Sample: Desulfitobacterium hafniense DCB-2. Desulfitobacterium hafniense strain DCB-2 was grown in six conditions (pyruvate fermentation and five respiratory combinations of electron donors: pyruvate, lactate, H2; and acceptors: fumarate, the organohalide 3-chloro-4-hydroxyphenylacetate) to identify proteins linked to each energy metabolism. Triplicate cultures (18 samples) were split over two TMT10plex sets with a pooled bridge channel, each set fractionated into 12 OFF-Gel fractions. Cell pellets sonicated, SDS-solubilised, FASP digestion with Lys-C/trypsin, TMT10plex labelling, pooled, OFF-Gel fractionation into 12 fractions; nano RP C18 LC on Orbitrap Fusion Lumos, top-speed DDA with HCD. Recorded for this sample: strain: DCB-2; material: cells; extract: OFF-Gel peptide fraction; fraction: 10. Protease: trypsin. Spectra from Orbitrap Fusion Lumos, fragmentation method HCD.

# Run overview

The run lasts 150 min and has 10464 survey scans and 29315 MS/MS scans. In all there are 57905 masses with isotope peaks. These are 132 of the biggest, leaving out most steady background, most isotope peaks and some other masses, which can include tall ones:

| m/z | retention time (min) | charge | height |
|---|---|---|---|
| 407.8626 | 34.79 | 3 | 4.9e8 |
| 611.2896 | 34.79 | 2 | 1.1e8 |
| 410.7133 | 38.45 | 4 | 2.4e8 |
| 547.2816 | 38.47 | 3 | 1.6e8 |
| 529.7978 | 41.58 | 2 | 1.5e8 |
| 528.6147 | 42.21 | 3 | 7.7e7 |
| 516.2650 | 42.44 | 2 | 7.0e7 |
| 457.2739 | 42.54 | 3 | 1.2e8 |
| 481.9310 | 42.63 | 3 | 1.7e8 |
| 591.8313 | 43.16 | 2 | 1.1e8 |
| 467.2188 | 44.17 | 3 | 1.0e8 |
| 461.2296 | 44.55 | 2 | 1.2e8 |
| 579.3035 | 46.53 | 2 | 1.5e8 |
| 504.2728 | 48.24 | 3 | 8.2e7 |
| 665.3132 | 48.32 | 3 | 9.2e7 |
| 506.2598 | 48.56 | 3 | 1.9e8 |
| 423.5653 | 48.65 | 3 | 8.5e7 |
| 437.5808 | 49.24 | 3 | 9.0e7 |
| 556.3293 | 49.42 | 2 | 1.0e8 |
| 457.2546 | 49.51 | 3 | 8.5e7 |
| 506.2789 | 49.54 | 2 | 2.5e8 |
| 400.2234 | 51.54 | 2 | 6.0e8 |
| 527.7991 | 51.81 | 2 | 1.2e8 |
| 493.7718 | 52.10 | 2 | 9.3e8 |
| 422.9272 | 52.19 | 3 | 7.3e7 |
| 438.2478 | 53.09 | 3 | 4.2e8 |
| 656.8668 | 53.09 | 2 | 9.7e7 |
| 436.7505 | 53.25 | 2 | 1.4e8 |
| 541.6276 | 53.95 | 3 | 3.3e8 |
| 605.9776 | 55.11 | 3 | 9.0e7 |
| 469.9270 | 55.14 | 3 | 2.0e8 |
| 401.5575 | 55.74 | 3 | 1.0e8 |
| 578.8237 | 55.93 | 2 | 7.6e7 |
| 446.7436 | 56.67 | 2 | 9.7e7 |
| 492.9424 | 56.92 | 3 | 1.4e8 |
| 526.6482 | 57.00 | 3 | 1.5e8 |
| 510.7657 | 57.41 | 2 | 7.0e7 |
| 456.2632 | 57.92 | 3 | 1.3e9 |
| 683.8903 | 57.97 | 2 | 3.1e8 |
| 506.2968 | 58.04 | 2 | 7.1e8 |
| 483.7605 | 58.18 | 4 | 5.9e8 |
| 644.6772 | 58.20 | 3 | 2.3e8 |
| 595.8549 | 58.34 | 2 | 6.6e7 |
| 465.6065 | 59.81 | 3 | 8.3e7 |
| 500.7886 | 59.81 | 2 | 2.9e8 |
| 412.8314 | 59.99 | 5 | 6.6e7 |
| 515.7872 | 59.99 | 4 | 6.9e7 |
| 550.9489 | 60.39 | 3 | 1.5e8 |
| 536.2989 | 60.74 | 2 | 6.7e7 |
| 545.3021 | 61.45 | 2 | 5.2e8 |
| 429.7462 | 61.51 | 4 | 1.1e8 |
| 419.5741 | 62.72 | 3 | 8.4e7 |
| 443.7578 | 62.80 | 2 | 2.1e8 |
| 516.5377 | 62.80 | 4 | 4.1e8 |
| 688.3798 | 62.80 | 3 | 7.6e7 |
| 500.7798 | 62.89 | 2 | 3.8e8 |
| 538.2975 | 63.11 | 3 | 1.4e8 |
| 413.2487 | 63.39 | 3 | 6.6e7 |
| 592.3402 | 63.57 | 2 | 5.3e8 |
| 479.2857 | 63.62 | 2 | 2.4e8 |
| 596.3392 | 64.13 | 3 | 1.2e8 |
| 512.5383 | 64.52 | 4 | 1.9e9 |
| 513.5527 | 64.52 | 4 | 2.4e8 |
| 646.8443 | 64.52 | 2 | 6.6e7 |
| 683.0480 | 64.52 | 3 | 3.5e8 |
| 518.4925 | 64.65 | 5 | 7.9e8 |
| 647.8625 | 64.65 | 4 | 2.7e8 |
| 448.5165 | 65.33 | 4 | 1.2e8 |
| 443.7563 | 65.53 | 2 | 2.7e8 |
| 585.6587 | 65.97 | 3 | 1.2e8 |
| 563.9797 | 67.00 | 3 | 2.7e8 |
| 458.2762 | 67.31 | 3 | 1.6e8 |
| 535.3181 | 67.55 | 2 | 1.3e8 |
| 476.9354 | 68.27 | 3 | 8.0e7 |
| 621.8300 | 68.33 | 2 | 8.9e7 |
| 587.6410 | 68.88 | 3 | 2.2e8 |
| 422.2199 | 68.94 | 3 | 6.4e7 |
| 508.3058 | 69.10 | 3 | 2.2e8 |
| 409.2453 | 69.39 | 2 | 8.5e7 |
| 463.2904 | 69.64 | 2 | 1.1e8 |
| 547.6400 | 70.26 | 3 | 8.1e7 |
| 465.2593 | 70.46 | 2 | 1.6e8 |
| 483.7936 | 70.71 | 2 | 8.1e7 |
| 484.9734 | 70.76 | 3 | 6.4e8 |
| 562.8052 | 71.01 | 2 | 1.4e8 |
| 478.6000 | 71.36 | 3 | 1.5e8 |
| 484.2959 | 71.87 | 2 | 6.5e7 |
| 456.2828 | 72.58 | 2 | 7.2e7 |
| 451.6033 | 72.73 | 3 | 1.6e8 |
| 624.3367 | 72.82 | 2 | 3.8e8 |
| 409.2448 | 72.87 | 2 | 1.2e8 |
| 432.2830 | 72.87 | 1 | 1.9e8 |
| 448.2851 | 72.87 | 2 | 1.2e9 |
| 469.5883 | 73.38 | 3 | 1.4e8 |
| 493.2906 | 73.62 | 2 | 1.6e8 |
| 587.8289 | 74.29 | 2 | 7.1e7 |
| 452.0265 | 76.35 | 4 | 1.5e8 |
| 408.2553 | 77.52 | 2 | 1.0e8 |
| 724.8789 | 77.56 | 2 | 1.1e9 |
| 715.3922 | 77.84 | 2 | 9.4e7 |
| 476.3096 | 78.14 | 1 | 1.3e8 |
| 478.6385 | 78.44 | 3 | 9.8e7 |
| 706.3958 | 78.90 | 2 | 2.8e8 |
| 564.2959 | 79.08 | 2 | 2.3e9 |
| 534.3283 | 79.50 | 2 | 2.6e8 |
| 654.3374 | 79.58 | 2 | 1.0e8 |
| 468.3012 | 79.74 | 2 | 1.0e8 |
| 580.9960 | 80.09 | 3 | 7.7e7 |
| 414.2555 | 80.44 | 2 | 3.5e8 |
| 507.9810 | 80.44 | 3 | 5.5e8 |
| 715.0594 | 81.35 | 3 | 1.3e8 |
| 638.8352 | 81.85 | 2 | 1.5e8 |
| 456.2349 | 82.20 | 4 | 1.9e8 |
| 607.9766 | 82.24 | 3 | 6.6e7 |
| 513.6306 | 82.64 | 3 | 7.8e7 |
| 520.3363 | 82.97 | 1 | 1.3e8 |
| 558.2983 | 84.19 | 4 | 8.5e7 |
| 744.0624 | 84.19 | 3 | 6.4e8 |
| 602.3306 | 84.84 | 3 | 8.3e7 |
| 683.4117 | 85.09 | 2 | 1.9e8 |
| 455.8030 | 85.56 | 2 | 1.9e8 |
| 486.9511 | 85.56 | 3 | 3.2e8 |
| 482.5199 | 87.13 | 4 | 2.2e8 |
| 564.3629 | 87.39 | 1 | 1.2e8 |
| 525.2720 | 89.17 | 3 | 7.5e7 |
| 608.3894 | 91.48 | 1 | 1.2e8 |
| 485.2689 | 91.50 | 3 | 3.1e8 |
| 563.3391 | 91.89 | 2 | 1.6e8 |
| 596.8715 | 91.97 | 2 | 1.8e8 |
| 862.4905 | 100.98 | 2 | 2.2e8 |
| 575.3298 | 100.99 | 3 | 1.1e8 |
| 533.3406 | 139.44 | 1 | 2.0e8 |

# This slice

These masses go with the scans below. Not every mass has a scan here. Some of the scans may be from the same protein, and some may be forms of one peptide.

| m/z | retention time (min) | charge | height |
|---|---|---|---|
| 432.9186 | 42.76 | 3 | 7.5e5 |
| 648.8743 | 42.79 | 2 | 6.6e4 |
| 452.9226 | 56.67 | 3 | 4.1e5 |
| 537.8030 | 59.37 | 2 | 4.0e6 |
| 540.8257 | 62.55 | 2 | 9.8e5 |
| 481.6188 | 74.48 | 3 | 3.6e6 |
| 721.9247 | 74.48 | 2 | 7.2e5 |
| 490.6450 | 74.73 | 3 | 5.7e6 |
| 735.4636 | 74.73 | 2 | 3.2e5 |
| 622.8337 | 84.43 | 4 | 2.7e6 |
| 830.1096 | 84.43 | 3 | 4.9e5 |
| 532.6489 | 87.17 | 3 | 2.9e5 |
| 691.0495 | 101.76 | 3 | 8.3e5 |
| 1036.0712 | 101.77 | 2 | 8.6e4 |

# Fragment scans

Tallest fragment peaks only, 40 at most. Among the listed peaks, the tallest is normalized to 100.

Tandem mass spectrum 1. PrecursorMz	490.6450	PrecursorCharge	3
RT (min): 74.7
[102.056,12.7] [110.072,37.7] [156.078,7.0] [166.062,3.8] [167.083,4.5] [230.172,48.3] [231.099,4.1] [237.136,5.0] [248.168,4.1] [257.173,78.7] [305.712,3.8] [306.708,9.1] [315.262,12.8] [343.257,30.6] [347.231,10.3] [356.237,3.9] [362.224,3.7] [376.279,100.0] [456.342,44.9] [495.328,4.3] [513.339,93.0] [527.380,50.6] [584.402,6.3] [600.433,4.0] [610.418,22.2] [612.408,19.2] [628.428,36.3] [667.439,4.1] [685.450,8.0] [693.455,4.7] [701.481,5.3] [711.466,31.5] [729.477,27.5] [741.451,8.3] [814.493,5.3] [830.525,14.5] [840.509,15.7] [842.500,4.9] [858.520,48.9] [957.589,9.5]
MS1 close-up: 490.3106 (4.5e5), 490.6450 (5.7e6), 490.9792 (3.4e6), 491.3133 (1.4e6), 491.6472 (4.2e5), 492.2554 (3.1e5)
Peptide: [+229.1629]-ILATTEVHK[+229.1629] - very high
Source protein: DNA-directed DNA polymerase (Dhaf_0050, B8FY14)
Assignments:
immonium E 102.056
immonium H 110.072
tag ion 230.172
int(TE) 231.099
int(VH) 237.136
y2++ 257.173
y3++ 306.708
a1 315.262
b1 343.257
y4-H2O++ 362.224
y1 376.279
b2 456.342
y2-H2O 495.328
y2 513.339
b3 527.380
a4 600.433
b4-H2O 610.418
y3 612.408
b4 628.428
a5 701.481
b5-H2O 711.466
b5 729.477
y4 741.451
a6 830.525
b6-H2O 840.509
y5 842.500
b6 858.520
b7 957.589

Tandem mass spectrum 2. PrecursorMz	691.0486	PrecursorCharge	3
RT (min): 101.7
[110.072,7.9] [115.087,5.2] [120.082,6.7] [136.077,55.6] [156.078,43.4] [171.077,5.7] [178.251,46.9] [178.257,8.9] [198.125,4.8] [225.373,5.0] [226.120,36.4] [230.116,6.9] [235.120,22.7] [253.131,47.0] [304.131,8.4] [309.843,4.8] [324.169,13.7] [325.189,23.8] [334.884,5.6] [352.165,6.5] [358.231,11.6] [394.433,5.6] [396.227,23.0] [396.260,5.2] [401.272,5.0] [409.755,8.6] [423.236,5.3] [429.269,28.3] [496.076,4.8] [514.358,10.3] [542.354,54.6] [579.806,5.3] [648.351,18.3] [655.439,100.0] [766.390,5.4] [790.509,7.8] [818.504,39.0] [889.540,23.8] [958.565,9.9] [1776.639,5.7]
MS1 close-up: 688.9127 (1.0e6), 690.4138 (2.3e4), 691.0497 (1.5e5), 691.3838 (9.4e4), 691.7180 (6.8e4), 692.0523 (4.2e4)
Peptide: [+229.1629]-QALLYASTQAFPQVAPH - very high
Source protein: DNA-directed DNA polymerase (Dhaf_0050, B8FY14)
Assignments:
immonium H 110.072
immonium F 120.082
immonium Y 136.077
y1 156.078
int(PQ-CO) 198.125
int(PQ) 226.120
int(TQ) 230.116
y2-H2O 235.120
y2 253.131
y3 324.169
int(PQV) 325.189
b1 358.231
int(PQVA) 396.227
a2 401.272
y4 423.236
b2 429.269
a3 514.358
b3 542.354
y6 648.351
b4 655.439
a5 790.509
b5 818.504
b6 889.540
b7-H2O 958.565

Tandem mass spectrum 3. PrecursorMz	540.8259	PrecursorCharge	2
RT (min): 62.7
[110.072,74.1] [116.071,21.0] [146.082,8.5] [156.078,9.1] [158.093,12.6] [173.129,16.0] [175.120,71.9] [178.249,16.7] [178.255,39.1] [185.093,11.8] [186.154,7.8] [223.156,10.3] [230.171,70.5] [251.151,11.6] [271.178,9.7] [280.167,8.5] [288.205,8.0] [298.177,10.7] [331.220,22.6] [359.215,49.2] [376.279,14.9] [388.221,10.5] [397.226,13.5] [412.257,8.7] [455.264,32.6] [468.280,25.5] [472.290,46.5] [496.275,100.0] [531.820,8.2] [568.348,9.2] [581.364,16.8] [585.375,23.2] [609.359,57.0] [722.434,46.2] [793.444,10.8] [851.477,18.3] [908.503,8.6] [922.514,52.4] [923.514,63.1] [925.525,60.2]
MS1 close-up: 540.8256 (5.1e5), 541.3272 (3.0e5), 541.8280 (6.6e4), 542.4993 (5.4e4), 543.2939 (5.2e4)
Peptide: [+229.1629]-EHLPSLR - very high
Source protein: Uncharacterized protein (Dhaf_3108, B8G070)
Assignments:
immonium H 110.072
y1-NH3 158.093
y1 175.120
int(PS) 185.093
int(HL-CO) 223.156
tag ion 230.171
int(HL) 251.151
y2-NH3 271.178
int(LPS-H2O) 280.167
y2 288.205
int(LPS) 298.177
a1 331.220
b1 359.215
b5-H2O++ 388.221
b5++ 397.226
y4-NH3 455.264
a2 468.280
y4 472.290
b2 496.275
parent-H2O++ 531.820
y5-NH3 568.348
a3 581.364
y5 585.375
b3 609.359
y6 722.434
b5 793.444

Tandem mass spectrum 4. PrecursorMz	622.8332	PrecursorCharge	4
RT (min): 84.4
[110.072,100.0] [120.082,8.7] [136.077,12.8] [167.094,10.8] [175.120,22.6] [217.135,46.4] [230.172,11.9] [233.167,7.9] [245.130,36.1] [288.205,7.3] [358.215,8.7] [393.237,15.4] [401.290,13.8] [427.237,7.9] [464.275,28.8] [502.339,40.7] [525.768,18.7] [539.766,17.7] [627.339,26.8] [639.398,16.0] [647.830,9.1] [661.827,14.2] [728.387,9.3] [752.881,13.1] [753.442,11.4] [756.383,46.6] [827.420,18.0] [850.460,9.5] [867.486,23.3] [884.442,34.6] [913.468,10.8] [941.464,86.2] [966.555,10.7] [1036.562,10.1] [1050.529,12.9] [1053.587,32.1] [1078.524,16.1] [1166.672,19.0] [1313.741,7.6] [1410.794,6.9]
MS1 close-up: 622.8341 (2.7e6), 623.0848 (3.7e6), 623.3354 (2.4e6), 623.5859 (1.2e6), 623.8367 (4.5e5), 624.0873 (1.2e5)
Peptide: [+229.1629]-YAYEAGGHPFLSVNNHTLLR - very high
Source protein: Putative aminopeptidase (Dhaf_2391, B8FTI6)
Assignments:
immonium H 110.072
immonium F 120.082
immonium Y 136.077
y1 175.120
int(PF-CO) 217.135
tag ion 230.172
int(PF) 245.130
y2 288.205
int(PFL) 358.215
b1 393.237
y3 401.290
b2 464.275
y4 502.339
b8++ 539.766
b3 627.339
y5 639.398
b10++ 661.827
a4 728.387
b12-H2O++ 752.881
y6 753.442
b4 756.383
b5 827.420
y7-NH3 850.460
y7 867.486
b6 884.442
a7 913.468
b7 941.464
y8 966.555
y9-NH3 1036.562
a8 1050.529
y9 1053.587
b8 1078.524
y10 1166.672
y11 1313.741
y12 1410.794

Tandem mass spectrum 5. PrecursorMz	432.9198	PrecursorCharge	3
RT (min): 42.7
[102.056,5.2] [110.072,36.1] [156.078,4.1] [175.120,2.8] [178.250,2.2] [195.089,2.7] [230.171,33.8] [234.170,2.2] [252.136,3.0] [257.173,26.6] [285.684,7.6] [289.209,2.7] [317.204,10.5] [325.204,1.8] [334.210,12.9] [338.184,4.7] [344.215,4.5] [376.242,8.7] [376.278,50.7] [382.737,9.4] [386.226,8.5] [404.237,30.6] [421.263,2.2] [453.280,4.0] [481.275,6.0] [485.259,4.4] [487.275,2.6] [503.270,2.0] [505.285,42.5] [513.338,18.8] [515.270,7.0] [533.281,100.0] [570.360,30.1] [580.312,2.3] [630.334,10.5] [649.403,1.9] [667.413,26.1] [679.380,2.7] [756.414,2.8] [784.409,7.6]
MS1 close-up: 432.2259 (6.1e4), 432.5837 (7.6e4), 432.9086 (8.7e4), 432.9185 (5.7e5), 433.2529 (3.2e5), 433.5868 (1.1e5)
Peptide: [+229.1629]-SSEPPGHK[+229.1629] - very high
Source protein: DNA-directed DNA polymerase (Dhaf_0050, B8FY14)
Assignments:
immonium E 102.056
immonium H 110.072
int(GH) 195.089
tag ion 230.171
int(PPG) 252.136
y2++ 257.173
y3++ 285.684
a1 289.209
b1 317.204
y4++ 334.210
a2 376.242
y1 376.278
y5++ 382.737
b2-H2O 386.226
b2 404.237
a3 505.285
y2 513.338
b3-H2O 515.270
b3 533.281
y3 570.360
b4 630.334
y4-H2O 649.403
y4 667.413
a6 756.414
b6 784.409

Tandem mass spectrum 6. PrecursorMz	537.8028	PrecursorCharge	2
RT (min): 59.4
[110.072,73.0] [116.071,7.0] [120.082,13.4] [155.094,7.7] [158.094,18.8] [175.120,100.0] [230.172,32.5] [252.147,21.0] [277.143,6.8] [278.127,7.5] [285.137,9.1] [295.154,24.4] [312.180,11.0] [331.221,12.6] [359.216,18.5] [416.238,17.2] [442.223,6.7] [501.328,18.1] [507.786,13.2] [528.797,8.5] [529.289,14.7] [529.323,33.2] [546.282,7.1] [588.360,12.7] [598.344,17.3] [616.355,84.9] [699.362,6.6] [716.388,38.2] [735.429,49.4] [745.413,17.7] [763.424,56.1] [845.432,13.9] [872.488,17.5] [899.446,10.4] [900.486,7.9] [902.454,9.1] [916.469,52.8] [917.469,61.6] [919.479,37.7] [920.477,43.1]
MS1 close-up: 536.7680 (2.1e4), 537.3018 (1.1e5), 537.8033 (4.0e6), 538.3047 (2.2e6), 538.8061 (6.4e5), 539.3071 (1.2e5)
Peptide: [+229.1629]-EGLSFHR - very high
Source protein: DNA-directed DNA polymerase (Dhaf_0050, B8FY14)
Assignments:
immonium H 110.072
immonium F 120.082
y1-NH3 158.094
y1 175.120
tag ion 230.172
int(FH) 285.137
y2-NH3 295.154
y2 312.180
a1 331.221
b1 359.216
b2 416.238
y3-NH3 442.223
a3 501.328
parent-H2O++ 528.797
parent-NH3++ 529.289
b3 529.323
y4 546.282
a4 588.360
b4-H2O 598.344
b4 616.355
y6-NH3 699.362
y6 716.388
a5 735.429
b5-H2O 745.413
b5 763.424
a6 872.488
b6 900.486

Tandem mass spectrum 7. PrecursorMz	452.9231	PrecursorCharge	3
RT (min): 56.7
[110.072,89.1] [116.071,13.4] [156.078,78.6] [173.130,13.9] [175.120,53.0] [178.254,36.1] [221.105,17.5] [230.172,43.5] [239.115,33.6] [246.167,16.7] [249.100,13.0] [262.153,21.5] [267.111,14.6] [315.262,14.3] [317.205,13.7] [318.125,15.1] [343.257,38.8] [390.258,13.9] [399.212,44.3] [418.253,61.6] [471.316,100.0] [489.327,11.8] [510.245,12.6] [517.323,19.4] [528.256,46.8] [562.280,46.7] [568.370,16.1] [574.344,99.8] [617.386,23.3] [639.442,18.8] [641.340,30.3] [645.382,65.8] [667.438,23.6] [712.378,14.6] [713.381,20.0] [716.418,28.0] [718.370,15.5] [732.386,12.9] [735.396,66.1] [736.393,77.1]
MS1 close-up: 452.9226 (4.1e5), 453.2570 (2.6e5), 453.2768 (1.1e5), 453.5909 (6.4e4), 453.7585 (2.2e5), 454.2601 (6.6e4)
Peptide: [+229.1629]-STVGAALEHSR - very high
Source protein: 3D domain protein (Dhaf_0070, B8FY34)
Assignments:
immonium H 110.072
y1 175.120
tag ion 230.172
int(EH-CO) 239.115
int(EH-H2O) 249.100
y2 262.153
int(EH) 267.111
b1 317.205
a2 390.258
y3 399.212
b2 418.253
a3 489.327
y4-H2O 510.245
b3 517.323
y4 528.256
b4 574.344
a5 617.386
y5 641.340
b5 645.382
y6 712.378
b6 716.418

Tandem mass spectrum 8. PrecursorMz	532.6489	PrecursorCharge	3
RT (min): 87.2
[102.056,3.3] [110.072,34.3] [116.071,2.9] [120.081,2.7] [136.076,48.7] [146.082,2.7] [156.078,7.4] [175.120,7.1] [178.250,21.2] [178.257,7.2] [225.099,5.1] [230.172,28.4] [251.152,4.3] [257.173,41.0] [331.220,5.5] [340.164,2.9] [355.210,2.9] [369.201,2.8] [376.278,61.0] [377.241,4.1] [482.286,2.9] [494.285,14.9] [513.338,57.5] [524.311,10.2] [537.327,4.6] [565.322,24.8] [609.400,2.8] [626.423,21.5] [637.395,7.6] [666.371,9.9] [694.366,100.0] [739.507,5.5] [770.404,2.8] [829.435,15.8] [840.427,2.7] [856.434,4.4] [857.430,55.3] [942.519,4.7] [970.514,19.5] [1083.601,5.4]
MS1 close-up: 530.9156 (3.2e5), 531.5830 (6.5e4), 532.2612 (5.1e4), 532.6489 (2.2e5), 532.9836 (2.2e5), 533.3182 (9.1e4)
Peptide: [+229.1629]-TYAEYLLHK[+229.1629] - very high
Source protein: DNA repair protein RecO (recO, B8FUK8)
Assignments:
immonium E 102.056
immonium H 110.072
immonium Y 136.076
tag ion 230.172
int(LH) 251.152
y2++ 257.173
b1 331.220
y1 376.278
b2 494.285
y2 513.338
a3 537.327
b3 565.322
y3-NH3 609.400
y3 626.423
a4 666.371
b4 694.366
y4 739.507
a5 829.435
b5 857.430
a6 942.519
b6 970.514
b7 1083.601

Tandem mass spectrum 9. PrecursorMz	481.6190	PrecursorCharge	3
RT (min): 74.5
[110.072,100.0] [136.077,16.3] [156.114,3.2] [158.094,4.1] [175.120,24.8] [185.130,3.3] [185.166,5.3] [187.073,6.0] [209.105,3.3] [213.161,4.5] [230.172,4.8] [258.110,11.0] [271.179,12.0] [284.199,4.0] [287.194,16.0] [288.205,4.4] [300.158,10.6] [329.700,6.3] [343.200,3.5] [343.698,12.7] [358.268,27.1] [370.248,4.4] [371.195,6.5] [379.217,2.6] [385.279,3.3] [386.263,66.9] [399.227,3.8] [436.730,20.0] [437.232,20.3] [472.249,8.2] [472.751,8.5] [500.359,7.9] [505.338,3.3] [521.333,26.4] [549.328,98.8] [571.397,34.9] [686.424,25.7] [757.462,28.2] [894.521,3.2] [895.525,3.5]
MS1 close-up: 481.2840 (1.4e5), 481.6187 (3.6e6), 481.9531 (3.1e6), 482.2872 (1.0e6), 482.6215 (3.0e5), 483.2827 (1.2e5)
Peptide: [+229.1629]-GVYHADALVIR - very high
Source protein: DNA repair protein RecO (recO, B8FUK8)
Assignments:
immonium H 110.072
immonium Y 136.077
y1-NH3 158.094
y1 175.120
int(AL) 185.130
int(LV-CO) 185.166
int(AD) 187.073
int(HA) 209.105
int(LV) 213.161
tag ion 230.172
int(ADA) 258.110
y2-NH3 271.179
int(ALV) 284.199
b1 287.194
y2 288.205
int(DAL) 300.158
b4++ 343.698
a2 358.268
y3-NH3 370.248
int(ADAL) 371.195
b5++ 379.217
b2 386.263
int(DALV) 399.227
b6++ 436.730
b6++ 13C 437.232
b7++ 472.249
b7++ 13C 472.751
y4 500.359
a3 521.333
b3 549.328
y5 571.397
y6 686.424
y7 757.462
y8 894.521
y8 13C 895.525

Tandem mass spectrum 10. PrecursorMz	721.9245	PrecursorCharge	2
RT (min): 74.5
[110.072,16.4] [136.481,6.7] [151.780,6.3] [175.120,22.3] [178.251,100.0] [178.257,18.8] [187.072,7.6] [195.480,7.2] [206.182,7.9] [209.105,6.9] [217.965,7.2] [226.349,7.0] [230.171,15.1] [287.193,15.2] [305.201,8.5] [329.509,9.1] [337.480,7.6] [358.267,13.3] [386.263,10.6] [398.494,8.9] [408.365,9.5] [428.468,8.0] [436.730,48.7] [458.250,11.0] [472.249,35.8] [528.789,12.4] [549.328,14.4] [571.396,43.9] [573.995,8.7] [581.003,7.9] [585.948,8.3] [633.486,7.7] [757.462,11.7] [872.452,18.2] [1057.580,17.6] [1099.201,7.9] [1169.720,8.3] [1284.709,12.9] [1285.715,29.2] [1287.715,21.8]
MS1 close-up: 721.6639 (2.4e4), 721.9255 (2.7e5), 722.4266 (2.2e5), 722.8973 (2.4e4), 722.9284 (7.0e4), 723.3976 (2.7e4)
The same neutral mass as scan 9, at another charge and at about the same time. Recurring here: that scan's b1, b2, b3, b6++, b7++, y1, y5 and y7.
Peptide: [+229.1629]-GVYHADALVIR - very high
Source protein: DNA repair protein RecO (recO, B8FUK8)
Assignments:
immonium H 110.072
y1 175.120
int(AD) 187.072
int(HA) 209.105
tag ion 230.171
b1 287.193
a2 358.267
b2 386.263
b6++ 436.730
b7++ 472.249
b8++ 528.789
b3 549.328
y5 571.396
y7 757.462
b6 872.452
y9 1057.580

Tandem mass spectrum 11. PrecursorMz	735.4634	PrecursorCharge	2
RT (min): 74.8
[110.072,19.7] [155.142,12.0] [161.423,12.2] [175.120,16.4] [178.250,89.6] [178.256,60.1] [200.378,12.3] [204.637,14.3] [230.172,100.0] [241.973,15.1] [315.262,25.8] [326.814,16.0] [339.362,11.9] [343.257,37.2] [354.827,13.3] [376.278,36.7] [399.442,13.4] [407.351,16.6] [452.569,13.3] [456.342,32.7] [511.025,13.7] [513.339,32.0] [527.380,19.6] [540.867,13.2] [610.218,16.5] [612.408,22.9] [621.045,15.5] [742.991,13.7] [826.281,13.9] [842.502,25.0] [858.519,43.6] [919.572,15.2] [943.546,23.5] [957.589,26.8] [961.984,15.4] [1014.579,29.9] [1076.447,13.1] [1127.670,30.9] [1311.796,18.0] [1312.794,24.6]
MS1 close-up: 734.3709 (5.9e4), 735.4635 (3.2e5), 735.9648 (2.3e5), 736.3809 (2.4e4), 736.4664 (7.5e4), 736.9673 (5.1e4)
The same neutral mass as scan 1, at another charge and at about the same time. The peaks in common include scan 1's b2, b3, b6, b7, y1, y2, y3 and y5.
Peptide: [+229.1629]-ILATTEVHK[+229.1629] - very high
Source protein: DNA-directed DNA polymerase (Dhaf_0050, B8FY14)
Assignments:
immonium H 110.072
tag ion 230.172
a1 315.262
b1 343.257
y1 376.278
b2 456.342
y2 513.339
b3 527.380
y3 612.408
y5 842.502
b6 858.519
y6 943.546
b7 957.589
y7 1014.579
y8 1127.670

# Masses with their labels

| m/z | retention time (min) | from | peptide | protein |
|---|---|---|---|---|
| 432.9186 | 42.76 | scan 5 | [+229.1629]-SSEPPGHK[+229.1629] | DNA-directed DNA polymerase (B8FY14) |
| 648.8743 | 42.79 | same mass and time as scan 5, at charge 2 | [+229.1629]-SSEPPGHK[+229.1629] | DNA-directed DNA polymerase (B8FY14) |
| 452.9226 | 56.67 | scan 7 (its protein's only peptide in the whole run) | [+229.1629]-STVGAALEHSR | 3D domain protein (B8FY34) (rests on one peptide) |
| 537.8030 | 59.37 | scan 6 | [+229.1629]-EGLSFHR | DNA-directed DNA polymerase (B8FY14) |
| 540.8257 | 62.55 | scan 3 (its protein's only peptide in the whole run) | [+229.1629]-EHLPSLR | Uncharacterized protein (B8G070) (rests on one peptide) |
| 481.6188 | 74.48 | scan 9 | [+229.1629]-GVYHADALVIR | recO |
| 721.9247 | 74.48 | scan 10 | [+229.1629]-GVYHADALVIR | recO |
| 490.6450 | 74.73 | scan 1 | [+229.1629]-ILATTEVHK[+229.1629] | DNA-directed DNA polymerase (B8FY14) |
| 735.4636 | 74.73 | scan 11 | [+229.1629]-ILATTEVHK[+229.1629] | DNA-directed DNA polymerase (B8FY14) |
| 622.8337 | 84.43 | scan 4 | [+229.1629]-YAYEAGGHPFLSVNNHTLLR | Putative aminopeptidase (B8FTI6) |
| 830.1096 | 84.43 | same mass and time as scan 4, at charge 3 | [+229.1629]-YAYEAGGHPFLSVNNHTLLR | Putative aminopeptidase (B8FTI6) |
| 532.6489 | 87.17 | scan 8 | [+229.1629]-TYAEYLLHK[+229.1629] | recO |
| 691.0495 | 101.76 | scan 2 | [+229.1629]-QALLYASTQAFPQVAPH | DNA-directed DNA polymerase (B8FY14) |
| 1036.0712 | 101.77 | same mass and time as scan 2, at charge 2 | [+229.1629]-QALLYASTQAFPQVAPH | DNA-directed DNA polymerase (B8FY14) |

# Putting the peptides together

- Scans 1, 2, 5, 6 and 11: 4 peptides of DNA-directed DNA polymerase (Dhaf_0050, B8FY14). These scans cover residues 153-161, 290-306, 404-411 and 479-485 of its 554 residues.
- Scans 8, 9 and 10: 2 peptides of DNA repair protein RecO (recO, B8FUK8). These scans cover residues 2-12 and 55-63 of its 273 residues.